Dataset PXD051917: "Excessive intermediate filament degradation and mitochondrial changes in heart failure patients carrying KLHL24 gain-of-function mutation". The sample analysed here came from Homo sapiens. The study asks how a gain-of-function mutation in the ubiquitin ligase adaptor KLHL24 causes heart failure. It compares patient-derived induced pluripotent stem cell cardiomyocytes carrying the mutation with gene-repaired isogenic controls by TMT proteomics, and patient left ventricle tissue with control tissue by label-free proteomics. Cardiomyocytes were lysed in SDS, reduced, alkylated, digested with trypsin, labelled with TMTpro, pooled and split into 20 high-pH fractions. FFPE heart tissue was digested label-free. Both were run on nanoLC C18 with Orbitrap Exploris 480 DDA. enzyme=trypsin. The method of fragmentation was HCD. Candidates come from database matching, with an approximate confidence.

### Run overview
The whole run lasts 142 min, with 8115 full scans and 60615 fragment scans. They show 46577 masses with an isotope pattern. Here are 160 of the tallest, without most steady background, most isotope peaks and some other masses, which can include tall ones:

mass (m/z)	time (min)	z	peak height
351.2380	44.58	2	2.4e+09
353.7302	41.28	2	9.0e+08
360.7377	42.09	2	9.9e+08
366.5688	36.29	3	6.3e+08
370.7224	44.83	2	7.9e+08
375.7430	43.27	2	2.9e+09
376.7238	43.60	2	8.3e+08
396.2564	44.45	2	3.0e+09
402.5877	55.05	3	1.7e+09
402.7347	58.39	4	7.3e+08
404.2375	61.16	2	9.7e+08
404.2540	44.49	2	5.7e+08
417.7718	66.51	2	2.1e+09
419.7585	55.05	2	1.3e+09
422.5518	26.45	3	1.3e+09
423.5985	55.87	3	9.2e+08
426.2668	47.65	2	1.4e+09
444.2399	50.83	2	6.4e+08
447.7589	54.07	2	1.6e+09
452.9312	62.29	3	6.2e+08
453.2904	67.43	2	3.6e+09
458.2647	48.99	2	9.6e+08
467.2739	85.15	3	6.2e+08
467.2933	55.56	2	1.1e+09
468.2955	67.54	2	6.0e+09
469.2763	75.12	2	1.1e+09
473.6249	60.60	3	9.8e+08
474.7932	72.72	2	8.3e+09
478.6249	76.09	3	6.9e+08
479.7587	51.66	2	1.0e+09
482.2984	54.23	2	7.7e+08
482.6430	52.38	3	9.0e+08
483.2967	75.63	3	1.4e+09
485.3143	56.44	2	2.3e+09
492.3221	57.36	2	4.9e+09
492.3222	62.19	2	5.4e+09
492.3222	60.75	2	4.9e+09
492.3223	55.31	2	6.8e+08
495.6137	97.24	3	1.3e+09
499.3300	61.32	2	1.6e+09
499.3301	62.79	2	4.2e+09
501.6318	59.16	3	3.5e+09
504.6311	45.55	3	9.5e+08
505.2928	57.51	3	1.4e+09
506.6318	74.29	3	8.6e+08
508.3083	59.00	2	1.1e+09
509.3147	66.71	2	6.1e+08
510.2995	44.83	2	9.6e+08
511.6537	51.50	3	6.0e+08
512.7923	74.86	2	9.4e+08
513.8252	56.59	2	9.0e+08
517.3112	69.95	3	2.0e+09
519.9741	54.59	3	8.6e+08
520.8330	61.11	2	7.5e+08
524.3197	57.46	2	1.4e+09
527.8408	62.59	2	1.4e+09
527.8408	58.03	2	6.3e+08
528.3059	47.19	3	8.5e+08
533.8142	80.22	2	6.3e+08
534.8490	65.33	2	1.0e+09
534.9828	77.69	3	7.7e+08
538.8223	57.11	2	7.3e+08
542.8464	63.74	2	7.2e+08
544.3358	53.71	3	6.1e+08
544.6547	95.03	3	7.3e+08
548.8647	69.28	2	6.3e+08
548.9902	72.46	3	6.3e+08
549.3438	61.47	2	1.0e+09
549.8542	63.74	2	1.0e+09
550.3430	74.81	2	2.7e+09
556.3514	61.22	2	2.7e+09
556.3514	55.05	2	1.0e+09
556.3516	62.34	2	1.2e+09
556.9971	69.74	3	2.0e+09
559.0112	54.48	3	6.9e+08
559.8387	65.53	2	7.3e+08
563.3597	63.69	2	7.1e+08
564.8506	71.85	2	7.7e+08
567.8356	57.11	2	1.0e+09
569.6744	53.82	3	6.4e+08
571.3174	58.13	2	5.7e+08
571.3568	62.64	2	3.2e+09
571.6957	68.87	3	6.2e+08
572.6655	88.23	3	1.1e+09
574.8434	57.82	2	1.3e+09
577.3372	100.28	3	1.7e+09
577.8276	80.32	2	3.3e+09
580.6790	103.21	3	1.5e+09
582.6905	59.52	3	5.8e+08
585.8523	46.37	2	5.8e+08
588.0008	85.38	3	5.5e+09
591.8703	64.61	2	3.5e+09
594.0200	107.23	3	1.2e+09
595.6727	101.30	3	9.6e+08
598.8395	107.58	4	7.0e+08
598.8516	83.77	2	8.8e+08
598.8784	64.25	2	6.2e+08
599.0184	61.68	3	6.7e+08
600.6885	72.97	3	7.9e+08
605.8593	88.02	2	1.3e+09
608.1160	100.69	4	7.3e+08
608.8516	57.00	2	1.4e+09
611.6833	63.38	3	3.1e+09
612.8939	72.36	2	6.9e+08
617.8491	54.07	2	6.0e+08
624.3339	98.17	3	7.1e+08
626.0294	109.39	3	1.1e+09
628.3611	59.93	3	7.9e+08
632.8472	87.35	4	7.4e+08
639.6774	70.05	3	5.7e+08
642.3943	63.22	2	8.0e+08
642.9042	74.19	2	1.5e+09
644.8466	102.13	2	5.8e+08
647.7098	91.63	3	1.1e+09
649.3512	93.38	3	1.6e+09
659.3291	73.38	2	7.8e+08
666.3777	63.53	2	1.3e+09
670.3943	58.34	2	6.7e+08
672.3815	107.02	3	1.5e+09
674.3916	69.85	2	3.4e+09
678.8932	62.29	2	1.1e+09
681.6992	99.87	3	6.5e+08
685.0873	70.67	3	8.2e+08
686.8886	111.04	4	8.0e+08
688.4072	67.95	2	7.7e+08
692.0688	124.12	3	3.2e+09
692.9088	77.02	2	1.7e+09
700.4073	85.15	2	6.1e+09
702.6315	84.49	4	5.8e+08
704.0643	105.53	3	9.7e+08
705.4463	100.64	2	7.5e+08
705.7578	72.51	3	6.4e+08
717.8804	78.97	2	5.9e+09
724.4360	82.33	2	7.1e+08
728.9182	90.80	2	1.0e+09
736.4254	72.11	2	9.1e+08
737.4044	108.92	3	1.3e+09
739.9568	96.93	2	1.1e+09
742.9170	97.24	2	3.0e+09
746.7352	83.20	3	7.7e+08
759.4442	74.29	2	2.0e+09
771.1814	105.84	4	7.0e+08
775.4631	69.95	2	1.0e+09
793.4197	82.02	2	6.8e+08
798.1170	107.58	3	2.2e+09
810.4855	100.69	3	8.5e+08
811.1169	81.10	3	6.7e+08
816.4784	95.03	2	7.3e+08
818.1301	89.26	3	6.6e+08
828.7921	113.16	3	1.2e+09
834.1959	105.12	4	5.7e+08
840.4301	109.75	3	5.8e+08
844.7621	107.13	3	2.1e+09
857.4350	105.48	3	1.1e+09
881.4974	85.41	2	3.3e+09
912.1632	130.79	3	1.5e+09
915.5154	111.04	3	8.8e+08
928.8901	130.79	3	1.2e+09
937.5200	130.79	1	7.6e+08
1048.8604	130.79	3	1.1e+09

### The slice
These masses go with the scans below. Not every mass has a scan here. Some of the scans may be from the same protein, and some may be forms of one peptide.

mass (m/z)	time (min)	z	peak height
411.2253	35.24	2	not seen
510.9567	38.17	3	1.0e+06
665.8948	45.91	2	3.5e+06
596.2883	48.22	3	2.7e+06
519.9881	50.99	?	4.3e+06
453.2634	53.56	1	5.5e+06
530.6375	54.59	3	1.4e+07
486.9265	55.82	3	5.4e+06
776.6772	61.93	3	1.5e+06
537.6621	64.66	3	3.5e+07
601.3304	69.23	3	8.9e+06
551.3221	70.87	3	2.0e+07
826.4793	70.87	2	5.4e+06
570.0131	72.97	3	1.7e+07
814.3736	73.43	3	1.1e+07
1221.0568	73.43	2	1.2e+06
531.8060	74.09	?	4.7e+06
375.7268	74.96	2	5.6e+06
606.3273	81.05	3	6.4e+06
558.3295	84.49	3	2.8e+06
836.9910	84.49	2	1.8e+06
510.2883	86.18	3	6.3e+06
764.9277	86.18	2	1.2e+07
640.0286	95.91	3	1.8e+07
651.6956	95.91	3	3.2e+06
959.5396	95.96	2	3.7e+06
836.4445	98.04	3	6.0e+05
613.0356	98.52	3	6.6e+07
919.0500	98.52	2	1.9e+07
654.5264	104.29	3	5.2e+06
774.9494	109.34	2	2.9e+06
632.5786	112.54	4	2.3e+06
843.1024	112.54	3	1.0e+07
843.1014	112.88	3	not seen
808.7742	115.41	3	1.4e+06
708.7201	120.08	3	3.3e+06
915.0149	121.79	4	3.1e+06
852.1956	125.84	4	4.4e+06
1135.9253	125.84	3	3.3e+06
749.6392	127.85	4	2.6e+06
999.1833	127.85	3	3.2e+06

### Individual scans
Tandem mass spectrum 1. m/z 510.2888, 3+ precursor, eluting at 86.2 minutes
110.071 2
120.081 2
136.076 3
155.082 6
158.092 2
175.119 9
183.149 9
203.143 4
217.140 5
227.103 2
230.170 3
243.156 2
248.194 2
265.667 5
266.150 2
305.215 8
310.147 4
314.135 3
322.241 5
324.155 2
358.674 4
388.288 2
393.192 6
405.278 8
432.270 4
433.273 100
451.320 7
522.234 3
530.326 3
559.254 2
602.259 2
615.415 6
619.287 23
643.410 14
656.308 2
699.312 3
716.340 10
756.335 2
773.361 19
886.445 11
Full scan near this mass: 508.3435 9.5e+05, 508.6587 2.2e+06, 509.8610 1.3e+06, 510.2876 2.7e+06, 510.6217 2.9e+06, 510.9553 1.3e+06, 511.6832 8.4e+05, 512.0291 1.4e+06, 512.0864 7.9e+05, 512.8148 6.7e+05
Peak identities: 175.119 is y1, 393.192 is y3, 522.234 is y4, 619.287 is y5, 310.147 is y5 2+, 716.340 is y6, 358.674 is y6 2+, 773.361 is y7, 886.445 is y8, 433.273 is b1, 530.326 is b2, 643.410 is b3, 158.092 is y1-NH3, 602.259 is y5-NH3, 699.312 is y6-NH3, 756.335 is y7-NH3, 405.278 is a1, 615.415 is a3, 155.082 is int. GP, 227.103 is int. PE, 314.135 is int. PES, 324.155 is int. PPE, 305.215 is intact tag
Likeliest peptide: [TMTpro]-QPLLGPPESMR - almost certain, 99%
Source protein: Eukaryotic translation initiation factor 3 subunit C (EIF3C, Q99613) (or a close relative)

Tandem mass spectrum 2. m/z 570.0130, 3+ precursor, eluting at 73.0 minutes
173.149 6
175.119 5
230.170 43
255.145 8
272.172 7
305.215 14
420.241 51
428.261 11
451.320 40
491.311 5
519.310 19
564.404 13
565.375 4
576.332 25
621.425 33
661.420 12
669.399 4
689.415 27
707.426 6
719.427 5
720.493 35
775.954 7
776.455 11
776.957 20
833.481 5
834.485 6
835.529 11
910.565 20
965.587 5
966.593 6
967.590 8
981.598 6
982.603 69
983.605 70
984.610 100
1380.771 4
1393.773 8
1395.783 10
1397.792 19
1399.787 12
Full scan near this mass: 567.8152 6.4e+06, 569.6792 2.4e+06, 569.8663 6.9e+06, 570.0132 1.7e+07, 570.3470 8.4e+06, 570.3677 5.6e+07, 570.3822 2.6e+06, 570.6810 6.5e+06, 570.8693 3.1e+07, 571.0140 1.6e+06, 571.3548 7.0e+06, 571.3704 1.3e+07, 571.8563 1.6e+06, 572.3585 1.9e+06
Peak identities: 175.119 is y1, 272.172 is y2, 428.261 is y4, 719.427 is b4, 669.399 is b7 2+, 255.145 is y2-NH3, 305.215 is intact tag
Likeliest peptide: [TMTpro]-SIVDK[TMTpro]EGVPR - highly likely, 90%
Source protein: Eukaryotic translation initiation factor 3 subunit C (EIF3C, Q99613) (or a close relative)

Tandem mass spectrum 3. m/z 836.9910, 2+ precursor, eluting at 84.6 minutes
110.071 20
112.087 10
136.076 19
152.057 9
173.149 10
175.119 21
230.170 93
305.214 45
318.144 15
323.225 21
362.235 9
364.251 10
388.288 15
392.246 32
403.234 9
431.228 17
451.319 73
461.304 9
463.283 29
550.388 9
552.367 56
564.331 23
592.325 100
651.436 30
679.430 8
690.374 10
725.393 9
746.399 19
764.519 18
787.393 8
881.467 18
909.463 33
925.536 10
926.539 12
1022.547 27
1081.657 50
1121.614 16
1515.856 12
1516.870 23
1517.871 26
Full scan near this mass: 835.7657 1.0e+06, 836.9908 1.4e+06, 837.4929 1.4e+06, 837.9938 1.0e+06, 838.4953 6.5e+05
Peak identities: 451.319 is y1, 552.367 is y2, 651.436 is y3, 764.519 is y4, 1081.657 is y7, 392.246 is b1, 463.283 is b2, 592.325 is b3, 746.399 is b5, 909.463 is b6, 1022.547 is b7, 1121.614 is b8, 364.251 is a1, 564.331 is a3, 881.467 is a6, 318.144 is int. PGY, 431.228 is int. PGYL, 136.076 is imm(Y), 305.214 is intact tag
Likeliest peptide: [TMTpro]-SAEPGYLVTK[TMTpro] - almost certain, 99%
Source protein: Protocadherin gamma-B6 (PCDHGB6, Q9Y5F9) (or a close relative)

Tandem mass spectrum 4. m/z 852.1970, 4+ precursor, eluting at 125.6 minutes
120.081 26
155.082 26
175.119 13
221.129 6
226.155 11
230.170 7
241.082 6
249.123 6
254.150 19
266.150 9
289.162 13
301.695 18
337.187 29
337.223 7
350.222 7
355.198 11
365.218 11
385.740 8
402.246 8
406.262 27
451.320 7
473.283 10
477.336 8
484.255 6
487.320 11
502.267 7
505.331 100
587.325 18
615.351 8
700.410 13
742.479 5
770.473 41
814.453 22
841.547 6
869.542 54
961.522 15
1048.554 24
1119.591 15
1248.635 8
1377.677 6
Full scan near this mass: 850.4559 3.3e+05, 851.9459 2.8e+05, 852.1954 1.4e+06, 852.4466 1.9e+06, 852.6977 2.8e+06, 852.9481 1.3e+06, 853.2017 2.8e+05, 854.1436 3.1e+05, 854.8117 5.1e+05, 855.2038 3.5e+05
Peak identities: 175.119 is y1, 289.162 is y2, 402.246 is y3, 473.283 is y4, 587.325 is y5, 700.410 is y6, 814.453 is y7, 961.522 is y8, 1048.554 is y9, 1119.591 is y10, 1248.635 is y11, 1377.677 is y12, 406.262 is b1, 505.331 is b2, 770.473 is b5, 869.542 is b6, 487.320 is b2-H2O, 477.336 is a2, 742.479 is a5, 841.547 is a6, 155.082 is int. PG, 221.129 is int. TF-CO, 249.123 is int. TF, 254.150 is int. VPG, 266.150 is int. PPA, 355.198 is int. PGVT, 365.218 is int. VPPA, 502.267 is int. PGVTF, 615.351 is int. PGVTFL, 120.081 is imm(F)
Likeliest peptide: [TMTpro]-TVPPAVPGVTFLSGGQSEEEASFNLNAINR - almost certain, 99%
Source protein: Fructose-bisphosphate aldolase C (ALDOC, P09972)

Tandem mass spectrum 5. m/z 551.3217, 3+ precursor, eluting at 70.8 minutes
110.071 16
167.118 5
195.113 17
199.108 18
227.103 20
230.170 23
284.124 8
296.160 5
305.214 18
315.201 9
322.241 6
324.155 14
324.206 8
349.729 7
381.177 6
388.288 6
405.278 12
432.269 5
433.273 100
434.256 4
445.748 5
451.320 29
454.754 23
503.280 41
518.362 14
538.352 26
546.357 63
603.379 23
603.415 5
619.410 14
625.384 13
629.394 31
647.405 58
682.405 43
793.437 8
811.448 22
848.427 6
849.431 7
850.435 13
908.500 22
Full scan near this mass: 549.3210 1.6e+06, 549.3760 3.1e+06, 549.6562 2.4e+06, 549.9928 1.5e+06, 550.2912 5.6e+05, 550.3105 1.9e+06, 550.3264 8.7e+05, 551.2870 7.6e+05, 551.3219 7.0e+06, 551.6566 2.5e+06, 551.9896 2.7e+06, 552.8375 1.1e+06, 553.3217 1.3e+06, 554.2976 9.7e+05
Peak identities: 451.320 is y1, 538.352 is y2, 625.384 is y3, 682.405 is y4, 811.448 is y5, 908.500 is y6, 454.754 is y6 2+, 503.280 is y7 2+, 433.273 is b1, 546.357 is b2, 647.405 is b3, 793.437 is y5-H2O, 445.748 is y6-H2O 2+, 629.394 is b3-H2O, 405.278 is a1, 518.362 is a2, 619.410 is a3, 167.118 is int. PP-CO, 195.113 is int. PP, 199.108 is int. TP, 227.103 is int. PE, 284.124 is int. PEG, 296.160 is int. TPP, 324.155 is int. PPE, 381.177 is int. PPEG, 305.214 is intact tag
Likeliest peptide: [TMTpro]-QLTPPEGSSK[TMTpro] - almost certain, 99%
Source protein: Eukaryotic translation initiation factor 3 subunit C (EIF3C, Q99613) (or a close relative)

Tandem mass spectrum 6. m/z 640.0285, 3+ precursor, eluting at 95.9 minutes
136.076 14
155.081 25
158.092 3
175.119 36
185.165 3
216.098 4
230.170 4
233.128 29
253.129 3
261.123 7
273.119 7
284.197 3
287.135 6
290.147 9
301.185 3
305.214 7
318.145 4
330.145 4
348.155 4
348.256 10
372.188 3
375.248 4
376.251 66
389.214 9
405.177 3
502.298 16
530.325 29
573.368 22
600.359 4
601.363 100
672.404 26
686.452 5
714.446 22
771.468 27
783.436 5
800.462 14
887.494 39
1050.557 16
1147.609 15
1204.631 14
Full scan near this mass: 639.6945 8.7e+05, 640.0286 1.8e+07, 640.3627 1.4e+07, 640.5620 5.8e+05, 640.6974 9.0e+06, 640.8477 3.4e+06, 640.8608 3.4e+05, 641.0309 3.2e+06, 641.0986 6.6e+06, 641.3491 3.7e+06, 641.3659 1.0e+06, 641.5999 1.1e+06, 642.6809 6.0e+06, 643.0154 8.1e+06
Peak identities: 175.119 is y1, 290.147 is y2, 389.214 is y3, 502.298 is y4, 301.185 is y5 2+, 672.404 is y6, 800.462 is y7, 887.494 is y8, 1050.557 is y9, 1147.609 is y10, 1204.631 is y11, 376.251 is b1, 530.325 is b3, 601.363 is b4, 714.446 is b5, 771.468 is b6, 158.092 is y1-NH3, 273.119 is y2-NH3, 372.188 is y3-NH3, 783.436 is y7-NH3, 348.256 is a1, 573.368 is a4, 686.452 is a5, 155.081 is int. PG, 216.098 is int. SQ, 233.128 is int. PY-CO, 261.123 is int. PY, 284.197 is int. AVL, 287.135 is int. SQA, 318.145 is int. GPY, 330.145 is int. PYS-H2O, 348.155 is int. PYS, 405.177 is int. GPYS, 136.076 is imm(Y), 305.214 is intact tag
Likeliest peptide: [TMTpro]-APGAIGPYSQAVLVDR - almost certain, 99%
Source protein: 2-iminobutanoate/2-iminopropanoate deaminase (RIDA, P52758)

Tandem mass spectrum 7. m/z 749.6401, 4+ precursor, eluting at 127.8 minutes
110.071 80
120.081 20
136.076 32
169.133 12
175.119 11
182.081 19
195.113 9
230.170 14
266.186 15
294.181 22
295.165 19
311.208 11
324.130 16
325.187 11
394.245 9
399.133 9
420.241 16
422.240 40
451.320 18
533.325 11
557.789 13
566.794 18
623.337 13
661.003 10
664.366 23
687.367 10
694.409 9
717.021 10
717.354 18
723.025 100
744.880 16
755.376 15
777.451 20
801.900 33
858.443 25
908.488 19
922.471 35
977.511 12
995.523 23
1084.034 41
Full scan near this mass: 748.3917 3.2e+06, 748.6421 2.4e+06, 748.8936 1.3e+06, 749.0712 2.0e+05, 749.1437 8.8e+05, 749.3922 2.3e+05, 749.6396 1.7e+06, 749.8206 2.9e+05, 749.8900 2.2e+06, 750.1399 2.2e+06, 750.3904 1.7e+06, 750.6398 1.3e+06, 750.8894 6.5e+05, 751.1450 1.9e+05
Peak identities: 182.081 is y1, 295.165 is y2, 420.241 is b1, 533.325 is b2, 664.366 is b3, 777.451 is b4, 908.488 is b5, 995.523 is b6, 566.794 is b7 2+, 623.337 is b8 2+, 687.367 is b9 2+, 744.880 is b10 2+, 801.900 is b11 2+, 858.443 is b12 2+, 922.471 is b13 2+, 661.003 is b14 3+, 1084.034 is b16 2+, 723.025 is b16 3+, 755.376 is b17 3+, 977.511 is b6-H2O, 557.789 is b7-H2O 2+, 195.113 is int. PP, 294.181 is int. PPV, 324.130 is int. HAD, 325.187 is int. PVQ, 422.240 is int. PPVQ, 110.071 is imm(H), 136.076 is imm(Y)
Likeliest peptide: [TMTpro]-DLMLMSHLQDNIQHADPPVQILY - almost certain, 99%
Source protein: Eukaryotic translation initiation factor 3 subunit C (EIF3C, Q99613) (or a close relative)

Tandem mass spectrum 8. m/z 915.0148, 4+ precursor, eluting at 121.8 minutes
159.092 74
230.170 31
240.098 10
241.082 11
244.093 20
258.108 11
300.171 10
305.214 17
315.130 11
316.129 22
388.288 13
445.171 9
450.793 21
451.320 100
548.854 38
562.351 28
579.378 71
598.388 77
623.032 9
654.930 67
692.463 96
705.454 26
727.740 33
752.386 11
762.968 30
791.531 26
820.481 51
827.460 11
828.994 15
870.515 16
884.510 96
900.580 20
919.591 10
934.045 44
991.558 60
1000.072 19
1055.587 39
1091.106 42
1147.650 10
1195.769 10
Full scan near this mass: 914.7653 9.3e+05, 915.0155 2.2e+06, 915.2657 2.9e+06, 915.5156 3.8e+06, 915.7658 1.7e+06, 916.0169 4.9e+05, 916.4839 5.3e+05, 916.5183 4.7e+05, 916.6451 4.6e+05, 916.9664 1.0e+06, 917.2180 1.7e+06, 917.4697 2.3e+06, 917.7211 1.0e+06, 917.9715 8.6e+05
Peak identities: 451.320 is y1, 579.378 is y2, 692.463 is y3, 791.531 is y4, 919.591 is y5, 900.580 is b2, 450.793 is b2 2+, 548.854 is b4 2+, 1195.769 is b5, 598.388 is b5 2+, 654.930 is b6 2+, 705.454 is b7 2+, 762.968 is b8 2+, 820.481 is b9 2+, 884.510 is b10 2+, 934.045 is b11 2+, 991.558 is b12 2+, 1055.587 is b13 2+, 1091.106 is b14 2+, 1147.650 is b15 2+, 562.351 is y2-NH3, 240.098 is int. EQ-H2O, 244.093 is int. DQ, 258.108 is int. EQ, 300.171 is int. LW, 315.130 is int. DQA, 316.129 is int. WE, 445.171 is int. WEE, 159.092 is imm(W), 305.214 is intact tag
Likeliest peptide: [TMTpro]-YK[TMTpro]PVVLTDDQVDQALWEEQVLQK[TMTpro] - almost certain, 99%
Source protein: Mitochondrial import inner membrane translocase subunit Tim29 (TIMM29, Q9BSF4)

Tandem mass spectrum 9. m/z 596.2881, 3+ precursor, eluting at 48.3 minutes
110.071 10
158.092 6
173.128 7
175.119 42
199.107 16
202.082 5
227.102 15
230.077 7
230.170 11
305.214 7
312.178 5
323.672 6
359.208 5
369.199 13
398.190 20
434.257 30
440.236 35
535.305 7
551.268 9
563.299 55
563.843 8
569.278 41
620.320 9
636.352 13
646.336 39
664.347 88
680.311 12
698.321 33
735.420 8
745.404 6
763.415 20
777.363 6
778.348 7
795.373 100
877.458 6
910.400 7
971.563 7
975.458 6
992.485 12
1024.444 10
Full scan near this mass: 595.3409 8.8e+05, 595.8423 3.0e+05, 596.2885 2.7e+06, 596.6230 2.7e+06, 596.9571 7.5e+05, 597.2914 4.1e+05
Peak identities: 175.119 is y1, 312.178 is y2, 369.199 is y3, 440.236 is y4, 569.278 is y5, 698.321 is y6, 795.373 is y7, 398.190 is y7 2+, 910.400 is y8, 1024.444 is y9, 434.257 is b1, 563.299 is b2, 664.347 is b3, 763.415 is b4, 877.458 is b5, 992.485 is b6, 158.092 is y1-NH3, 551.268 is y5-H2O, 680.311 is y6-H2O, 777.363 is y7-H2O, 778.348 is y7-NH3, 646.336 is b3-H2O, 745.404 is b4-H2O, 975.458 is b6-NH3, 535.305 is a2, 636.352 is a3, 735.420 is a4, 199.107 is int. PE-CO, 202.082 is int. ND-CO, 227.102 is int. PE, 230.077 is int. ND, 110.071 is imm(H), 305.214 is intact tag
Likeliest peptide: [TMTpro]-EETVNDPEEAGHR - almost certain, 99%
Source protein: Nucleolar protein 56 (NOP56, O00567)

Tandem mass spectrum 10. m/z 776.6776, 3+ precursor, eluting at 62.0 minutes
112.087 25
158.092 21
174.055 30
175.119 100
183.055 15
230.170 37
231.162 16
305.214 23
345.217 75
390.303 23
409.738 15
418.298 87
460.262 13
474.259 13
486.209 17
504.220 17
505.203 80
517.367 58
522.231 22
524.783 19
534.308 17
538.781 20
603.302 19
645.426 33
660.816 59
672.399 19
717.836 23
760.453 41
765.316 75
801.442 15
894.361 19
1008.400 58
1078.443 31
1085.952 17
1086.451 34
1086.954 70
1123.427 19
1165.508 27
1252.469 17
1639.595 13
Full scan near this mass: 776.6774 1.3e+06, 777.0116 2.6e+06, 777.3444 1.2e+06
Peak identities: 175.119 is y1, 522.231 is y3, 765.316 is y6, 894.361 is y7, 1008.400 is y8, 1123.427 is y9, 1252.469 is y10, 1639.595 is y13, 231.162 is b1 2+, 345.217 is b3 2+, 409.738 is b4 2+, 474.259 is b5 2+, 538.781 is b6 2+, 603.302 is b7 2+, 660.816 is b8 2+, 717.836 is b9 2+, 158.092 is y1-NH3, 504.220 is y3-H2O, 505.203 is y3-NH3, 672.399 is b3-NH3, 801.442 is b4-NH3, 112.087 is imm(R-NH3), 305.214 is intact tag
Likeliest peptide: [TMTpro]-RLDEEEEDNEGGEW[Dioxidation]ER - highly likely, 90%
Source protein: Eukaryotic translation initiation factor 3 subunit C (EIF3C, Q99613)

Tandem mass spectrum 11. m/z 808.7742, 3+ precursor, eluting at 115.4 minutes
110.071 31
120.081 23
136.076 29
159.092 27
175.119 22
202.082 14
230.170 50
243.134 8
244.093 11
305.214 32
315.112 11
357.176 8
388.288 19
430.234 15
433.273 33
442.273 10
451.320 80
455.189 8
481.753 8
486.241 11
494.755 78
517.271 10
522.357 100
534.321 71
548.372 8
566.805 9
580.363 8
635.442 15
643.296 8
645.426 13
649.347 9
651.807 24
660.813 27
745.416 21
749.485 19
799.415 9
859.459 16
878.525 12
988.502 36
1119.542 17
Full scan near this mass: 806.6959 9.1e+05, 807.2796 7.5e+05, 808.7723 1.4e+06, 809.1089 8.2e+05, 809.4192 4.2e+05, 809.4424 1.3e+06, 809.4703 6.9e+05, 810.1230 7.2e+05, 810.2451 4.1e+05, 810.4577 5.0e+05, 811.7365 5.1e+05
Peak identities: 451.320 is y1, 522.357 is y2, 635.442 is y3, 749.485 is y4, 878.525 is y5, 433.273 is b1, 534.321 is b2, 745.416 is b4, 859.459 is b5, 988.502 is b6, 1119.542 is b7, 202.082 is int. NS, 243.134 is int. LE, 244.093 is int. NE, 357.176 is int. LEN, 455.189 is int. PNNE, 305.214 is intact tag
Likeliest peptide: [TMTpro]-QTPNNEMNSLLENIAK[TMTpro] - almost certain, 99%
Source protein: Mediator of RNA polymerase II transcription subunit 12 (MED12, Q93074)

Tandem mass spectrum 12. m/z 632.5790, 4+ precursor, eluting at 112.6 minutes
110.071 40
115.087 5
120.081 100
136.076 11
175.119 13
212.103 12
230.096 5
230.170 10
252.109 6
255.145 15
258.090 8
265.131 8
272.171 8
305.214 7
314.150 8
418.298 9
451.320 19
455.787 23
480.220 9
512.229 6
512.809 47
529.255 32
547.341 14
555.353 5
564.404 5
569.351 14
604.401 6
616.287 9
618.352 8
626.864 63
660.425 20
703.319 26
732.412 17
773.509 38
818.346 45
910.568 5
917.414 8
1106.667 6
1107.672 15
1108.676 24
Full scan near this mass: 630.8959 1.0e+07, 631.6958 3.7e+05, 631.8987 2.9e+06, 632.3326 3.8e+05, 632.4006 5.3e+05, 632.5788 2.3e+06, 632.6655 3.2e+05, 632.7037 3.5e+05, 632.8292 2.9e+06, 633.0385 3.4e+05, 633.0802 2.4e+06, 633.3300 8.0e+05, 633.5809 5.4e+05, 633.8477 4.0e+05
Peak identities: 175.119 is y1, 272.171 is y2, 529.255 is y4, 265.131 is y4 2+, 616.287 is y5, 703.319 is y6, 818.346 is y7, 917.414 is y8, 418.298 is b1, 547.341 is b2, 660.425 is b3, 773.509 is b4, 910.568 is b5, 455.787 is b5 2+, 512.809 is b6 2+, 569.351 is b7 2+, 626.864 is b8 2+, 732.412 is b10 2+, 255.145 is y2-NH3, 512.229 is y4-NH3, 618.352 is b8-NH3 2+, 212.103 is int. PN, 230.096 is int. PC[Carbamidomethyl]-CO, 252.109 is int. HN, 258.090 is int. PC[Carbamidomethyl], 480.220 is int. HNID, 110.071 is imm(H), 120.081 is imm(F), 305.214 is intact tag
Likeliest peptide: [TMTpro]-IELLHNIDPNFVDSSPC[Carbamidomethyl]PR - almost certain, 99%
Source protein: Arylsulfatase B (ARSB, P15848)

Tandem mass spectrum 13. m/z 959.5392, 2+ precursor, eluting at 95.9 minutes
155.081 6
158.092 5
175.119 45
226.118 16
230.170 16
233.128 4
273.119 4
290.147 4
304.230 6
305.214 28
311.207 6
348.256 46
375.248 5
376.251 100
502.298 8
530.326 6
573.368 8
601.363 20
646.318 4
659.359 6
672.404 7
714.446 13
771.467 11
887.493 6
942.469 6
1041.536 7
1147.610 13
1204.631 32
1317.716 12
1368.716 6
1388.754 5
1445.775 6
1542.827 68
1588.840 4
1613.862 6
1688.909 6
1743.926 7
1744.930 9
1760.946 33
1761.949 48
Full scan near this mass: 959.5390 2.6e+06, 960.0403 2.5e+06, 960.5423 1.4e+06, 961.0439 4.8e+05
Same neutral mass as scan 6, at another charge and at about the same time. The peaks in common include scan 6's b6, y1, y2, y4, y6, y8, y10 and y11.
Peak identities: 175.119 is y1, 290.147 is y2, 502.298 is y4, 672.404 is y6, 887.493 is y8, 1147.610 is y10, 1204.631 is y11, 659.359 is y12 2+, 1388.754 is y13, 1445.775 is y14, 1542.827 is y15, 376.251 is b1, 530.326 is b3, 601.363 is b4, 714.446 is b5, 771.467 is b6, 1317.716 is b11, 158.092 is y1-NH3, 273.119 is y2-NH3, 348.256 is a1, 573.368 is a4, 155.081 is int. PG, 226.118 is int. PGA, 646.318 is int. PYSQAV, 305.214 is intact tag
Likeliest peptide: [TMTpro]-APGAIGPYSQAVLVDR - almost certain, 99%
Source protein: 2-iminobutanoate/2-iminopropanoate deaminase (RIDA, P52758)

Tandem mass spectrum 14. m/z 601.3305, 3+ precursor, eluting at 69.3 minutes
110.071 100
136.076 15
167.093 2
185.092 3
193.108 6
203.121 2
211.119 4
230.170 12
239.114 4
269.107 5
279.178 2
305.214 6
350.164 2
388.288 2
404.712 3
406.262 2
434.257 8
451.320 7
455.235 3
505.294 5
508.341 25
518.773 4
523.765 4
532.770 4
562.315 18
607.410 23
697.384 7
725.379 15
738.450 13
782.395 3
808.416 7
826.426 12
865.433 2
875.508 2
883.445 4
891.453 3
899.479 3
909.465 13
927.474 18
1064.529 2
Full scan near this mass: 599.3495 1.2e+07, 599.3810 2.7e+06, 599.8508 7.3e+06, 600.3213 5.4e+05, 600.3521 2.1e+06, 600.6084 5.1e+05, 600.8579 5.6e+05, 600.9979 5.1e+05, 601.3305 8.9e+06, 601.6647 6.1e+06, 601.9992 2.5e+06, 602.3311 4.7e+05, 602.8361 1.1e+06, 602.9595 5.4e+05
Peak identities: 451.320 is y1, 508.341 is y2, 607.410 is y3, 738.450 is y4, 875.508 is y5, 434.257 is b1, 505.294 is b2, 562.315 is b3, 725.379 is b4, 826.426 is b5, 927.474 is b6, 1064.529 is b7, 532.770 is b7 2+, 808.416 is b5-H2O, 909.465 is b6-H2O, 523.765 is b7-H2O 2+, 406.262 is a1, 697.384 is a4, 899.479 is a6, 211.119 is int. TH-CO, 239.114 is int. TH, 269.107 is int. HM, 110.071 is imm(H), 136.076 is imm(Y), 305.214 is intact tag
Likeliest peptide: [TMTpro]-EAGYTTHMVGK[TMTpro] - almost certain, 99%
Source protein: Arylsulfatase B (ARSB, P15848)

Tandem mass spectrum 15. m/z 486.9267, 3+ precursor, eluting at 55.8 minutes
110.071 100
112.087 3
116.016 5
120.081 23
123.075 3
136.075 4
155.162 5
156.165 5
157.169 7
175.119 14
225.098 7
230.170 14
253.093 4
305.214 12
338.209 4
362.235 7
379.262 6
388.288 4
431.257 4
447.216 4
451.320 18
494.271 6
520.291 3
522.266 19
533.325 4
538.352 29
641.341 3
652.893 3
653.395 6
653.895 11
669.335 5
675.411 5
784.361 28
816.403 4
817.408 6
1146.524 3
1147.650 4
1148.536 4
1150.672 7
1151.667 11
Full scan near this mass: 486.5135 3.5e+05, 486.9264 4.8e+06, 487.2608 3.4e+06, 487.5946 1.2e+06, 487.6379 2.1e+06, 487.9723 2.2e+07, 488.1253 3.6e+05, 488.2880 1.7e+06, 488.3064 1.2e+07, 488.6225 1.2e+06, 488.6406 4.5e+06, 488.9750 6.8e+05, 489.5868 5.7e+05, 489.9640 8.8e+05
Peak identities: 451.320 is y1, 538.352 is y2, 675.411 is y3, 338.209 is y3 2+, 362.235 is b1, 522.266 is b2, 669.335 is b3, 784.361 is b4, 494.271 is a2, 641.341 is a3, 225.098 is int. HS, 253.093 is int. DH, 110.071 is imm(H), 120.081 is imm(F), 305.214 is intact tag
Likeliest peptide: [TMTpro]-GC[Carbamidomethyl]FDHSK[TMTpro] - almost certain, 99%
Source protein: Surfeit locus protein 1 (SURF1, Q15526)

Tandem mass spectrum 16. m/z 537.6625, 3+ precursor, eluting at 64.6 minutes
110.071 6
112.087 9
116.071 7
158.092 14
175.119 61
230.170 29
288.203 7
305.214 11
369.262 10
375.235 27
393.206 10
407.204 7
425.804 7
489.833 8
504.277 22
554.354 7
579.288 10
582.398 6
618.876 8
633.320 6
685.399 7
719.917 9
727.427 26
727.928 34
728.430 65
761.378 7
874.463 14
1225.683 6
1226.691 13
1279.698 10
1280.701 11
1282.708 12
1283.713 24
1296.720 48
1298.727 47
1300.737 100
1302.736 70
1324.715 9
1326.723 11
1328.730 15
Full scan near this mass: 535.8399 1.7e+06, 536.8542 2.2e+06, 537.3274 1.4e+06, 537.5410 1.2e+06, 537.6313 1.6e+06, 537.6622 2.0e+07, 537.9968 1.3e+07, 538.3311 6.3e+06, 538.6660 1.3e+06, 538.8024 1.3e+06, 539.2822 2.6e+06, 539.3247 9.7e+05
Peak identities: 175.119 is y1, 288.203 is y2, 375.235 is y3, 504.277 is y4, 633.320 is y5, 761.378 is y6, 874.463 is y7, 369.262 is b1 2+, 425.804 is b2 2+, 489.833 is b3 2+, 554.354 is b4 2+, 618.876 is b5 2+, 158.092 is y1-NH3, 112.087 is imm(R-NH3), 305.214 is intact tag
Likeliest peptide: [TMTpro]-K[TMTpro]IQEESLR - almost certain, 99%
Source protein: Eukaryotic translation initiation factor 3 subunit C (EIF3C, Q99613) (or a close relative)

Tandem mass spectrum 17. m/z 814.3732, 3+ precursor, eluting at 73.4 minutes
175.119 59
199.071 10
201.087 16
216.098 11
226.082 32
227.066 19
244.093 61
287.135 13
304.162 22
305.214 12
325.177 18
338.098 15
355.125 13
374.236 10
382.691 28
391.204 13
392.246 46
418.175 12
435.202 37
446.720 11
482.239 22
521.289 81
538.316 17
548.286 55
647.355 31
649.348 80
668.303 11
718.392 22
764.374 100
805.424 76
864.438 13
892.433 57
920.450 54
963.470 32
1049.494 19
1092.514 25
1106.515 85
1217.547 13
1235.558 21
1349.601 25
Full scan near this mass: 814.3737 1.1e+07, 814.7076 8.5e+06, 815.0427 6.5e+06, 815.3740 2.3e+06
Peak identities: 175.119 is y1, 304.162 is y2, 435.202 is y3, 548.286 is y4, 647.355 is y5, 718.392 is y6, 805.424 is y7, 920.450 is y8, 1049.494 is y9, 1106.515 is y10, 1235.558 is y11, 1349.601 is y12, 392.246 is b1, 521.289 is b2, 649.348 is b3, 764.374 is b4, 892.433 is b5, 963.470 is b6, 1092.514 is b7, 287.135 is y2-NH3, 418.175 is y3-NH3, 1217.547 is y11-H2O, 864.438 is a5, 201.087 is int. AE, 216.098 is int. QD-CO, 244.093 is int. QD, 305.214 is intact tag
Likeliest peptide: [TMTpro]-SEQDQAENEGEDSAVLMER - almost certain, 99%
Source protein: Eukaryotic translation initiation factor 3 subunit C (EIF3C, Q99613) (or a close relative)

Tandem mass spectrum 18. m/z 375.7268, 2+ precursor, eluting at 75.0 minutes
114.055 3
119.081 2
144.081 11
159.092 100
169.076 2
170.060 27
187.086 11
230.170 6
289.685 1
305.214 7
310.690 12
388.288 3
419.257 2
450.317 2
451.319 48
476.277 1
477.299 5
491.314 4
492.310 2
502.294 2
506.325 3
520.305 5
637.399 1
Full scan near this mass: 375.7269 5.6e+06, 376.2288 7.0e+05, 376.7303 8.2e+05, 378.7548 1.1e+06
Peak identities: no ion series assigned
Likeliest peptide: unassigned

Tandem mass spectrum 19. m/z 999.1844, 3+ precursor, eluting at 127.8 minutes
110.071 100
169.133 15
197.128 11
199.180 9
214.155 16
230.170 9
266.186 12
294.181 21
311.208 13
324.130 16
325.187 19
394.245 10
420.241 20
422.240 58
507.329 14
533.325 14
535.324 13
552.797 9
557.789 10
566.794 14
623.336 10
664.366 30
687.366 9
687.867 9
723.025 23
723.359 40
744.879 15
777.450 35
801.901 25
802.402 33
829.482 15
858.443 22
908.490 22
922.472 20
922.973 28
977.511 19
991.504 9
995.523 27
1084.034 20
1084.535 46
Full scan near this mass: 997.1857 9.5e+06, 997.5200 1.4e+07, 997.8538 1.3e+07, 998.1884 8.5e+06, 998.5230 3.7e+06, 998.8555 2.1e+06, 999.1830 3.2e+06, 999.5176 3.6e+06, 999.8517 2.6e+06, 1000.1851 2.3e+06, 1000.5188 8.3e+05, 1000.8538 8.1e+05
The same neutral mass as scan 7, in a different charge state and at about the same time. Recurring here: that scan's b7 2+, b8 2+, b9 2+, b10 2+, b11 2+, b12 2+, b13 2+ and b16 2+.
Peak identities: 829.482 is y7, 420.241 is b1, 533.325 is b2, 664.366 is b3, 777.450 is b4, 908.490 is b5, 995.523 is b6, 566.794 is b7 2+, 623.336 is b8 2+, 687.366 is b9 2+, 744.879 is b10 2+, 801.901 is b11 2+, 858.443 is b12 2+, 922.472 is b13 2+, 1084.034 is b16 2+, 977.511 is b6-H2O, 557.789 is b7-H2O 2+, 169.133 is int. PV-CO, 197.128 is int. PV, 294.181 is int. PPV, 324.130 is int. HAD, 325.187 is int. PVQ, 422.240 is int. PPVQ, 535.324 is int. PPVQI, 110.071 is imm(H), 687.867 is b9 2+ isotope, 802.402 is b11 2+ isotope, 922.973 is b13 2+ isotope, 1084.535 is b16 2+ isotope
Likeliest peptide: [TMTpro]-DLMLMSHLQDNIQHADPPVQILY - almost certain, 99%
Source protein: Eukaryotic translation initiation factor 3 subunit C (EIF3C, Q99613) (or a close relative)

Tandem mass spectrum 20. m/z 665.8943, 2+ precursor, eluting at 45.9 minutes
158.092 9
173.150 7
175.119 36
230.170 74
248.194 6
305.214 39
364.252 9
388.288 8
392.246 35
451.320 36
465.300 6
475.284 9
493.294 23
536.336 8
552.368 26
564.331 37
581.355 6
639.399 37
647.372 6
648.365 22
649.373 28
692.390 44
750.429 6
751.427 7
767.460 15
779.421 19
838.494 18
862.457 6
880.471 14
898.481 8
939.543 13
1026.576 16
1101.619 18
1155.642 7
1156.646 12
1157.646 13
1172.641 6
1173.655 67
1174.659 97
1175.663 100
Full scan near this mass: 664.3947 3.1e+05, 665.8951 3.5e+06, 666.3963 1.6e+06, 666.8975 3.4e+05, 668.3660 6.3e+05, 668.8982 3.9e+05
Peak identities: 451.320 is y1, 552.368 is y2, 639.399 is y3, 767.460 is y4, 838.494 is y5, 939.543 is y6, 392.246 is b1, 493.294 is b2, 564.331 is b3, 692.390 is b4, 779.421 is b5, 880.471 is b6, 750.429 is y4-NH3, 475.284 is b2-H2O, 862.457 is b6-H2O, 364.252 is a1, 465.300 is a2, 536.336 is a3, 751.427 is a5, 305.214 is intact tag
Likeliest peptide: [TMTpro]-STAQSTK[TMTpro] - almost certain, 99%
Source protein: Protocadherin gamma-B6 (PCDHGB6, Q9Y5F9)

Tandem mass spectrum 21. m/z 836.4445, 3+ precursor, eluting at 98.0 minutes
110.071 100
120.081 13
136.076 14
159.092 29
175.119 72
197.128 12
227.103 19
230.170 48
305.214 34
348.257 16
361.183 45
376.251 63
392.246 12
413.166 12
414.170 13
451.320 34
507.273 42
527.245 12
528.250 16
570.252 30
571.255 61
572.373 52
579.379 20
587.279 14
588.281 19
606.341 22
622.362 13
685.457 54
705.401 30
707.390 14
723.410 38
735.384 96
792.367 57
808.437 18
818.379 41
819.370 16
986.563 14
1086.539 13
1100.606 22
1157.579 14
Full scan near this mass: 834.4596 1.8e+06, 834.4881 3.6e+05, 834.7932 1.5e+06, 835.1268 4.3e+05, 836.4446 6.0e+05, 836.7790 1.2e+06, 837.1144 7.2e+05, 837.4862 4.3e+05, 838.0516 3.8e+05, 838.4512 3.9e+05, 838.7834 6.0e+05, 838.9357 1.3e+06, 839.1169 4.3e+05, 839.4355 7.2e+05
Peak identities: 451.320 is y1, 579.379 is y2, 1086.539 is y6, 1157.579 is y7, 376.251 is b1, 572.373 is b3, 685.457 is b4, 986.563 is b6, 1100.606 is b7, 348.257 is a1, 110.071 is imm(H), 136.076 is imm(Y), 159.092 is imm(W), 305.214 is intact tag
Likeliest peptide: [TMTpro]-APVIWDNIHANDYDQK[TMTpro] - almost certain, 99%
Source protein: Protein O-GlcNAcase (OGA, O60502)

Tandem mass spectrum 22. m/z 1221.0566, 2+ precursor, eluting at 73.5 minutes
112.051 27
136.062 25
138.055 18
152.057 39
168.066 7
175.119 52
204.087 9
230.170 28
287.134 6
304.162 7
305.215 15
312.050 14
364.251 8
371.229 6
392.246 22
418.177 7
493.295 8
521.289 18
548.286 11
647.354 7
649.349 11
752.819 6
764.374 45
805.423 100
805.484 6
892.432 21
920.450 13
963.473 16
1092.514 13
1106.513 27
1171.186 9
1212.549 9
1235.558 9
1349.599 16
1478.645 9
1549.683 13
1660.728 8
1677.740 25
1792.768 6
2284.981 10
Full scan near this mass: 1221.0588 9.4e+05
Same neutral mass as scan 17, in a different charge state and at about the same time. The peaks in common include that scan's y2, y4, y5, y7, y8, y10, y11 and y12.
Peak identities: 175.119 is y1, 304.162 is y2, 548.286 is y4, 647.354 is y5, 805.423 is y7, 920.450 is y8, 1106.513 is y10, 1235.558 is y11, 1349.599 is y12, 1478.645 is y13, 1549.683 is y14, 1677.740 is y15, 1792.768 is y16, 392.246 is b1, 521.289 is b2, 649.349 is b3, 764.374 is b4, 892.432 is b5, 963.473 is b6, 1092.514 is b7, 287.134 is y2-NH3, 418.177 is y3-NH3, 364.251 is a1, 493.295 is a2, 1212.549 is prec-NH3 2+, 371.229 is int. SAVL, 305.215 is intact tag
Likeliest peptide: [TMTpro]-SEQDQAENEGEDSAVLMER - almost certain, 99%
Source protein: Eukaryotic translation initiation factor 3 subunit C (EIF3C, Q99613) (or a close relative)

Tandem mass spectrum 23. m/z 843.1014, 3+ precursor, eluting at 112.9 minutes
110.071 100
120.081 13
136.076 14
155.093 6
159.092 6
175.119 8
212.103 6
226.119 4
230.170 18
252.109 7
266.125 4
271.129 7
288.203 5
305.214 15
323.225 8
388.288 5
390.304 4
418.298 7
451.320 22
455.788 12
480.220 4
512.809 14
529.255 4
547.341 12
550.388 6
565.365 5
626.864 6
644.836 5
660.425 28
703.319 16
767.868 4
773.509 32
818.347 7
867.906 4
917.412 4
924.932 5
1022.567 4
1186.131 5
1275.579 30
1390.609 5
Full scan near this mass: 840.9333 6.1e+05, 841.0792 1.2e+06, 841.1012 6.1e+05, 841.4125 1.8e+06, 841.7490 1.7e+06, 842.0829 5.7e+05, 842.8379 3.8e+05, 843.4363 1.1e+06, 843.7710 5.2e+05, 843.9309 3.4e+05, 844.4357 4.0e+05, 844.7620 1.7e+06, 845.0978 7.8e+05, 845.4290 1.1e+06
Same neutral mass as scan 12, at another charge and at about the same time. Recurring here: that scan's b5 2+, b6 2+, b8 2+, y1, y4, y6, y7 and y8.
Peak identities: 175.119 is y1, 529.255 is y4, 703.319 is y6, 818.347 is y7, 917.412 is y8, 1275.579 is y11, 1390.609 is y12, 418.298 is b1, 547.341 is b2, 660.425 is b3, 773.509 is b4, 455.788 is b5 2+, 512.809 is b6 2+, 626.864 is b8 2+, 390.304 is a1, 212.103 is int. PN, 252.109 is int. HN, 480.220 is int. HNID, 110.071 is imm(H), 120.081 is imm(F), 305.214 is intact tag
Likeliest peptide: [TMTpro]-IELLHNIDPNFVDSSPC[Carbamidomethyl]PR - almost certain, 99%
Source protein: Arylsulfatase B (ARSB, P15848)

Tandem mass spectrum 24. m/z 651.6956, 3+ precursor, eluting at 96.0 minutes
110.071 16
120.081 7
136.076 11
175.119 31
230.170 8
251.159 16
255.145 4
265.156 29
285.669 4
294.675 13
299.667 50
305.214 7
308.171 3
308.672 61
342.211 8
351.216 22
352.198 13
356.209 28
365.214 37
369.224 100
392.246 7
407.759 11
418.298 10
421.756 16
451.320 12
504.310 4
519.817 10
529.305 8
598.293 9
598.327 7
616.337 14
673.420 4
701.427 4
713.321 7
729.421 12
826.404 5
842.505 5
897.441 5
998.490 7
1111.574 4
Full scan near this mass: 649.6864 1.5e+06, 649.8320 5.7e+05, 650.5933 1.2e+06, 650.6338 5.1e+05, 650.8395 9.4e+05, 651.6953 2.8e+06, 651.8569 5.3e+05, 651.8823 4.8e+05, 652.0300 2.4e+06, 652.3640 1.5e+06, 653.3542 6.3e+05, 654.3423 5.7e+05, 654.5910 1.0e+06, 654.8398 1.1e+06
Peak identities: 175.119 is y1, 369.224 is y3, 598.293 is y6, 713.321 is y7, 826.404 is y8, 897.441 is y9, 998.490 is y10, 1111.574 is y11, 392.246 is b1, 529.305 is b2, 265.156 is b2 2+, 616.337 is b3, 308.672 is b3 2+, 729.421 is b4, 365.214 is b4 2+, 842.505 is b5, 421.756 is b5 2+, 255.145 is y2-NH3, 351.216 is y3-H2O, 352.198 is y3-NH3, 598.327 is b3-H2O, 299.667 is b3-H2O 2+, 356.209 is b4-H2O 2+, 519.817 is b7-H2O 2+, 701.427 is a4, 110.071 is imm(H), 305.214 is intact tag
Likeliest peptide: [TMTpro]-SHSLILTALDGGDPPR - almost certain, 99%
Source protein: Protocadherin gamma-B6 (PCDHGB6, Q9Y5F9)

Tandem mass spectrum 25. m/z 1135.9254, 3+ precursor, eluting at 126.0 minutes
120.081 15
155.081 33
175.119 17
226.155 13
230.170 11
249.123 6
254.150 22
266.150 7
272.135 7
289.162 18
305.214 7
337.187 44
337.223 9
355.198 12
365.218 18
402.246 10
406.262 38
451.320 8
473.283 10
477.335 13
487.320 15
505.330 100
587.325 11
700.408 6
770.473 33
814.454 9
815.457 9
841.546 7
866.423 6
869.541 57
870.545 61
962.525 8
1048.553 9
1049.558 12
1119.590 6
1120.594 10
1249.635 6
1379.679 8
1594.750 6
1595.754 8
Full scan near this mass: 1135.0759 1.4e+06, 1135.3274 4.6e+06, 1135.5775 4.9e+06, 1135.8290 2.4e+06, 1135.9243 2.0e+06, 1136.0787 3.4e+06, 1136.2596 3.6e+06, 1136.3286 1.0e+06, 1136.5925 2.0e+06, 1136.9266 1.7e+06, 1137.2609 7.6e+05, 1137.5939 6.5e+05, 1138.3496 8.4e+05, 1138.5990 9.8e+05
The same neutral mass as scan 4, in a different charge state and at about the same time. The peaks in common include that scan's y2, y3, y4, y5, y6, y7, y9 and y10.
Peak identities: 175.119 is y1, 289.162 is y2, 402.246 is y3, 473.283 is y4, 587.325 is y5, 700.408 is y6, 814.454 is y7, 1048.553 is y9, 1119.590 is y10, 406.262 is b1, 505.330 is b2, 770.473 is b5, 869.541 is b6, 272.135 is y2-NH3, 487.320 is b2-H2O, 477.335 is a2, 841.546 is a6, 155.081 is int. PG, 249.123 is int. TF, 254.150 is int. VPG, 266.150 is int. PPA, 355.198 is int. PGVT, 365.218 is int. VPPA, 120.081 is imm(F), 305.214 is intact tag, 815.457 is y7 isotope, 870.545 is b6 isotope, 1049.558 is y9 isotope
Likeliest peptide: [TMTpro]-TVPPAVPGVTFLSGGQSEEEASFNLNAINR - highly likely, 90%
Source protein: Fructose-bisphosphate aldolase C (ALDOC, P09972)

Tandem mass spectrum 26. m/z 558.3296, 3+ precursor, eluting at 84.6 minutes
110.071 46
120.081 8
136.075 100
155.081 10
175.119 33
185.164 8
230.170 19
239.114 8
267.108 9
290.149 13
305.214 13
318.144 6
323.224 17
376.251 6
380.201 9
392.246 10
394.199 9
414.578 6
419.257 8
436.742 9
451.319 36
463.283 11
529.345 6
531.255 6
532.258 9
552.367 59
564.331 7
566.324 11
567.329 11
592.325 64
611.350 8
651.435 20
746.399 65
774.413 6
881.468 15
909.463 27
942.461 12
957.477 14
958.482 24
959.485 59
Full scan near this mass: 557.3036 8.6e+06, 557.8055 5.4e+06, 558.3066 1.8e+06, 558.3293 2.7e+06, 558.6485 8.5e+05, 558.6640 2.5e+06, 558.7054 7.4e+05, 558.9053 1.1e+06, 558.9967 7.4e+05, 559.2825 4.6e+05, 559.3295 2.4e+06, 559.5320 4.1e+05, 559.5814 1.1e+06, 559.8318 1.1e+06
The same neutral mass as scan 3, at another charge and at about the same time. Shared peaks include scan 3's b1, b2, b3, b5, b6, y1, y2 and y3.
Peak identities: 451.319 is y1, 552.367 is y2, 651.435 is y3, 392.246 is b1, 463.283 is b2, 592.325 is b3, 746.399 is b5, 909.463 is b6, 564.331 is a3, 881.468 is a6, 155.081 is int. PG, 318.144 is int. PGY, 136.075 is imm(Y), 305.214 is intact tag
Likeliest peptide: [TMTpro]-SAEPGYLVTK[TMTpro] - almost certain, 99%
Source protein: Protocadherin gamma-B6 (PCDHGB6, Q9Y5F9) (or a close relative)

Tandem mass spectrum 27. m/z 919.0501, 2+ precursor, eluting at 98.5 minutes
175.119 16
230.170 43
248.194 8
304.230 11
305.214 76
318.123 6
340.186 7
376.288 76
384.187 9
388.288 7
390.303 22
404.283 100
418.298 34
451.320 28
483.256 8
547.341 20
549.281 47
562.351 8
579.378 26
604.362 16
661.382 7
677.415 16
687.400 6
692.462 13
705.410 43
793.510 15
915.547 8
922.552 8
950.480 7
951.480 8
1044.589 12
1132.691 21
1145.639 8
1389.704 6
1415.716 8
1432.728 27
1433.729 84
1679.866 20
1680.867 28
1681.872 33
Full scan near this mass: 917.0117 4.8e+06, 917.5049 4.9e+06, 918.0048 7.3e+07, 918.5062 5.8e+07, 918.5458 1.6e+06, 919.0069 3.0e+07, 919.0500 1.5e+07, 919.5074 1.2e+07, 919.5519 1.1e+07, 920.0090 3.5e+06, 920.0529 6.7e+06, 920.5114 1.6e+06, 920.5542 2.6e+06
Peak identities: 451.320 is y1, 579.378 is y2, 692.462 is y3, 793.510 is y4, 922.552 is y5, 1132.691 is y7, 418.298 is b1, 547.341 is b2, 604.362 is b3, 705.410 is b4, 915.547 is b6, 1044.589 is b7, 1145.639 is b8, 562.351 is y2-NH3, 687.400 is b4-H2O, 390.303 is a1, 677.415 is a4, 340.186 is int. PLE, 305.214 is intact tag
Likeliest peptide: [TMTpro]-IEGTPLETIQK[TMTpro] - almost certain, 99%
Source protein: NADH dehydrogenase [ubiquinone] 1 beta subcomplex subunit 3 (NDUFB3, O43676)

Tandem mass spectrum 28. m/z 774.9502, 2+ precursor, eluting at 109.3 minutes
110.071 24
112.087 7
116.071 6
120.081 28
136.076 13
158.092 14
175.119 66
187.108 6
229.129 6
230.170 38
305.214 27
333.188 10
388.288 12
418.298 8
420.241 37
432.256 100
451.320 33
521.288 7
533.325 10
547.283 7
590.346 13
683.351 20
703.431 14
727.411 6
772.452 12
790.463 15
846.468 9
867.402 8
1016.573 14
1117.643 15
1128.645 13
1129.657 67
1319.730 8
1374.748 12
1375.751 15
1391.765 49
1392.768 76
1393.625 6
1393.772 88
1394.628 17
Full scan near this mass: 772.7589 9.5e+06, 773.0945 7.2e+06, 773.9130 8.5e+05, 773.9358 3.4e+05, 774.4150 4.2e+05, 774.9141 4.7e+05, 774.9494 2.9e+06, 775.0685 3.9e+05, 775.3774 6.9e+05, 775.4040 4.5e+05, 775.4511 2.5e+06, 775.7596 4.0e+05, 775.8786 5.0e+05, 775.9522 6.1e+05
Peak identities: 175.119 is y1, 333.188 is y3, 432.256 is y4, 547.283 is y5, 846.468 is y8, 1016.573 is y10, 1129.657 is y11, 420.241 is b1, 533.325 is b2, 590.346 is b3, 703.431 is b4, 790.463 is b5, 1117.643 is b8, 158.092 is y1-NH3, 229.129 is y2-NH3, 772.452 is b5-H2O, 187.108 is int. SV, 112.087 is imm(R-NH3), 305.214 is intact tag
Likeliest peptide: [TMTpro]-DLGLSVLDVSAR - almost certain, 99%
Source protein: Protocadherin gamma-B6 (PCDHGB6, Q9Y5F9) (or a close relative)

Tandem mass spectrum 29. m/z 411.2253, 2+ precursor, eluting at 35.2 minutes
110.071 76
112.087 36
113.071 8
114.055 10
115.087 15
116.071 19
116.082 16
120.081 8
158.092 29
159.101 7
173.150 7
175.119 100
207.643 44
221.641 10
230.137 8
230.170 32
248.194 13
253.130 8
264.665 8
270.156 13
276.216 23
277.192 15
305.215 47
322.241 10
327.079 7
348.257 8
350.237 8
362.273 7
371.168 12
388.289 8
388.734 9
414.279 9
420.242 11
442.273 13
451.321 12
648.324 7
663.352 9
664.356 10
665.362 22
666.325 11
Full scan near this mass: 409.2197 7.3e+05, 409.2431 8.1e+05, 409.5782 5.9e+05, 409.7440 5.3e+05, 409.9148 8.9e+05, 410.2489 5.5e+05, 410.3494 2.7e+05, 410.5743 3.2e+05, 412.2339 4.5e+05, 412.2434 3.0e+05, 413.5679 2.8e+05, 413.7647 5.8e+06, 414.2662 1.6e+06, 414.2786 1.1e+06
Peak identities: no ion series assigned
Likeliest peptide: no peptide assigned

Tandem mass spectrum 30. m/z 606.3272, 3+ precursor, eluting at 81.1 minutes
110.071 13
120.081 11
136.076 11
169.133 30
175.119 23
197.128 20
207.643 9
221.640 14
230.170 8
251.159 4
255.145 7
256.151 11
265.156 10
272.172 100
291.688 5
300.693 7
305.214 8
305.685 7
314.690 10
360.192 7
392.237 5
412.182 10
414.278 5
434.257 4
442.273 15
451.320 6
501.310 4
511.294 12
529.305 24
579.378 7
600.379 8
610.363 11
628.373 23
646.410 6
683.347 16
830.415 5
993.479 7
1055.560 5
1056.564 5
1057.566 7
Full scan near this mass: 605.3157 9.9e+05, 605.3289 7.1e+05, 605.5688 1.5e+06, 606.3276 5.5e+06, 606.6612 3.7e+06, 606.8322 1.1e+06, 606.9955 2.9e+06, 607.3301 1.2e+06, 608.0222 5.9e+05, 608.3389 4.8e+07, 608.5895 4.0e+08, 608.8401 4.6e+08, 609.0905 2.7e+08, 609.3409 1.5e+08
Peak identities: 175.119 is y1, 272.172 is y2, 683.347 is y6, 830.415 is y7, 993.479 is y8, 442.273 is b1, 221.640 is b1 2+, 529.305 is b2, 265.156 is b2 2+, 628.373 is b3, 314.690 is b3 2+, 255.145 is y2-NH3, 511.294 is b2-H2O, 256.151 is b2-H2O 2+, 610.363 is b3-H2O, 305.685 is b3-H2O 2+, 414.278 is a1, 501.310 is a2, 600.379 is a3, 169.133 is int. VP-CO, 197.128 is int. VP, 360.192 is int. PVY, 412.182 is int. PAQD, 110.071 is imm(H), 120.081 is imm(F), 136.076 is imm(Y), 305.214 is intact tag
Likeliest peptide: [TMTpro]-HSVPVYFPAQDPR - almost certain, 99%
Source protein: Arylsulfatase B (ARSB, P15848)

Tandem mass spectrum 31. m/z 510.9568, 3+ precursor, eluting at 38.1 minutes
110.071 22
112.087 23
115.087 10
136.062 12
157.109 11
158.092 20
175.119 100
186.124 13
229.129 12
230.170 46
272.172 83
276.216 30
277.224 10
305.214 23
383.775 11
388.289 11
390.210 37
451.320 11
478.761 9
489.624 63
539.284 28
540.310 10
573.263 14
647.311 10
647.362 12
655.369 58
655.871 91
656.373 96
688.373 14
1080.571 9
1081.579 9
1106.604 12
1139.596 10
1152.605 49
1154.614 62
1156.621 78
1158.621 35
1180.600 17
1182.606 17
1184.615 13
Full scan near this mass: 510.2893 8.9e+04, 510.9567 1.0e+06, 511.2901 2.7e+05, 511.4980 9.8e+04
Peak identities: 175.119 is y1, 390.210 is y4, 647.311 is y6, 540.310 is y7 2+, 157.109 is y1-H2O, 158.092 is y1-NH3, 229.129 is y2-NH3, 489.624 is prec-CH4SO 3+, 112.087 is imm(R-NH3), 305.214 is intact tag
Likeliest peptide: [TMTpro]-M[Oxidation]K[TMTpro]QEGSAR - almost certain, 99%
Source protein: 26S proteasome non-ATPase regulatory subunit 3 (PSMD3, O43242)

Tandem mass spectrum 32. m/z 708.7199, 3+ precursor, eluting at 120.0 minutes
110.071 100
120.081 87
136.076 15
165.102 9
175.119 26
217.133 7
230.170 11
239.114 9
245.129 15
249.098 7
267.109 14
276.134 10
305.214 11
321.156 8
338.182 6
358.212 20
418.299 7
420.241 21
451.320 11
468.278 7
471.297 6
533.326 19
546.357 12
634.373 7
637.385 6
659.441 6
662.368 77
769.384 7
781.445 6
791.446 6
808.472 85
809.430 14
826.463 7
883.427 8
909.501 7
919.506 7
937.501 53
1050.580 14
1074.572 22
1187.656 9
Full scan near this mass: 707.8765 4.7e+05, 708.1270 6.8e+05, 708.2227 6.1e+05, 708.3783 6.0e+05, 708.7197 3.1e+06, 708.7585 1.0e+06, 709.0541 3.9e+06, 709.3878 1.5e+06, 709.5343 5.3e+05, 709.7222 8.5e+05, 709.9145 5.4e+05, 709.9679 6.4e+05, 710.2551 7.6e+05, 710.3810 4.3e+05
Peak identities: 175.119 is y1, 338.182 is y2, 808.472 is y6, 1074.572 is y8, 420.241 is b1, 533.326 is b2, 662.368 is b3, 809.430 is b4, 937.501 is b5, 1050.580 is b6, 321.156 is y2-NH3, 791.446 is y6-NH3, 919.506 is y7-H2O, 634.373 is a3, 781.445 is a4, 909.501 is a5, 217.133 is int. PF-CO, 239.114 is int. HE-CO, 245.129 is int. PF, 249.098 is int. HE-H2O, 267.109 is int. HE, 276.134 is int. FQ, 358.212 is int. PFL, 471.297 is int. PFLL, 110.071 is imm(H), 120.081 is imm(F), 136.076 is imm(Y), 305.214 is intact tag
Likeliest peptide: [TMTpro]-DLEFQLHEPFLLYR - almost certain, 99%
Source protein: mRNA-decapping enzyme 1A (DCP1A, Q9NPI6)

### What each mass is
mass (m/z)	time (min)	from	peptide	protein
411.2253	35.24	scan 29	unknown	-
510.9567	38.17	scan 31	[TMTpro]-M[Oxidation]K[TMTpro]QEGSAR	PSMD3
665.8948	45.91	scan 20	[TMTpro]-STAQSTK[TMTpro]	PCDHGB6
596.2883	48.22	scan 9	[TMTpro]-EETVNDPEEAGHR	NOP56
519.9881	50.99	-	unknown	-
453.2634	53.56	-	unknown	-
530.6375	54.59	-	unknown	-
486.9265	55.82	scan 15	[TMTpro]-GC[Carbamidomethyl]FDHSK[TMTpro]	SURF1
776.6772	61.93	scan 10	[TMTpro]-RLDEEEEDNEGGEW[Dioxidation]ER	EIF3C
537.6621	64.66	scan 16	[TMTpro]-K[TMTpro]IQEESLR	EIF3C (or a close relative)
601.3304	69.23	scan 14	[TMTpro]-EAGYTTHMVGK[TMTpro]	ARSB
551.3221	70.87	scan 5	[TMTpro]-QLTPPEGSSK[TMTpro]	EIF3C (or a close relative)
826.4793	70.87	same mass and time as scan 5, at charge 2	[TMTpro]-QLTPPEGSSK[TMTpro]	EIF3C (or a close relative)
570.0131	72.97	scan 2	[TMTpro]-SIVDK[TMTpro]EGVPR	EIF3C (or a close relative)
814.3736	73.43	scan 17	[TMTpro]-SEQDQAENEGEDSAVLMER	EIF3C (or a close relative)
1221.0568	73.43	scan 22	[TMTpro]-SEQDQAENEGEDSAVLMER	EIF3C (or a close relative)
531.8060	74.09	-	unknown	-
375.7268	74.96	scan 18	unknown	-
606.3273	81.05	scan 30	[TMTpro]-HSVPVYFPAQDPR	ARSB
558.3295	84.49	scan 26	[TMTpro]-SAEPGYLVTK[TMTpro]	PCDHGB6 (or a close relative)
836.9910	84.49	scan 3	[TMTpro]-SAEPGYLVTK[TMTpro]	PCDHGB6 (or a close relative)
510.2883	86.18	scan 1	[TMTpro]-QPLLGPPESMR	EIF3C (or a close relative)
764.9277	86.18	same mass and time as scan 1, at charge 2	[TMTpro]-QPLLGPPESMR	EIF3C (or a close relative)
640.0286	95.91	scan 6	[TMTpro]-APGAIGPYSQAVLVDR	RIDA
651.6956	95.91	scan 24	[TMTpro]-SHSLILTALDGGDPPR	PCDHGB6
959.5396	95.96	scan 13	[TMTpro]-APGAIGPYSQAVLVDR	RIDA
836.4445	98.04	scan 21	[TMTpro]-APVIWDNIHANDYDQK[TMTpro]	OGA
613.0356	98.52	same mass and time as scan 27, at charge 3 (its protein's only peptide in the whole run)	[TMTpro]-IEGTPLETIQK[TMTpro]	NDUFB3 (rests on one peptide)
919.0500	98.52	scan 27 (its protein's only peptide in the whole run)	[TMTpro]-IEGTPLETIQK[TMTpro]	NDUFB3 (rests on one peptide)
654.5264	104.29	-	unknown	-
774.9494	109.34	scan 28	[TMTpro]-DLGLSVLDVSAR	PCDHGB6 (or a close relative)
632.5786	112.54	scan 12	[TMTpro]-IELLHNIDPNFVDSSPC[Carbamidomethyl]PR	ARSB
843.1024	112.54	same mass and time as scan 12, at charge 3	[TMTpro]-IELLHNIDPNFVDSSPC[Carbamidomethyl]PR	ARSB
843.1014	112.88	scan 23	[TMTpro]-IELLHNIDPNFVDSSPC[Carbamidomethyl]PR	ARSB
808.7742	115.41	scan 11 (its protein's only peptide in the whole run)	[TMTpro]-QTPNNEMNSLLENIAK[TMTpro]	MED12 (rests on one peptide)
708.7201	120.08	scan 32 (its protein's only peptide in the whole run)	[TMTpro]-DLEFQLHEPFLLYR	DCP1A (rests on one peptide)
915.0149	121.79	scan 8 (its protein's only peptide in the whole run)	[TMTpro]-YK[TMTpro]PVVLTDDQVDQALWEEQVLQK[TMTpro]	TIMM29 (rests on one peptide)
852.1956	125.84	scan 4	[TMTpro]-TVPPAVPGVTFLSGGQSEEEASFNLNAINR	ALDOC
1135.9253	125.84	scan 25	[TMTpro]-TVPPAVPGVTFLSGGQSEEEASFNLNAINR	ALDOC
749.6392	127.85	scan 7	[TMTpro]-DLMLMSHLQDNIQHADPPVQILY	EIF3C (or a close relative)
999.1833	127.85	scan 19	[TMTpro]-DLMLMSHLQDNIQHADPPVQILY	EIF3C (or a close relative)

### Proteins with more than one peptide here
- Scans 1, 2, 5, 7, 10, 16, 17, 19 and 22: 7 peptides of Eukaryotic translation initiation factor 3 subunit C (EIF3C, Q99613). These scans cover residues 95-104, 288-303, 522-550, 587-609, 724-734 and 782-789 of its 913 residues. 6 of the peptides could also come from a close relative.
- Scans 3, 20, 24, 26 and 28: 4 peptides of Protocadherin gamma-B6 (PCDHGB6, Q9Y5F9). These scans cover residues 53-64, 207-222, 283-289 and 581-590 of its 930 residues. 2 of the peptides could also come from a close relative.
- Scans 12, 14, 23 and 30: 3 peptides of Arylsulfatase B (ARSB, P15848). These scans cover residues 135-145, 389-407 and 508-520 of its 533 residues.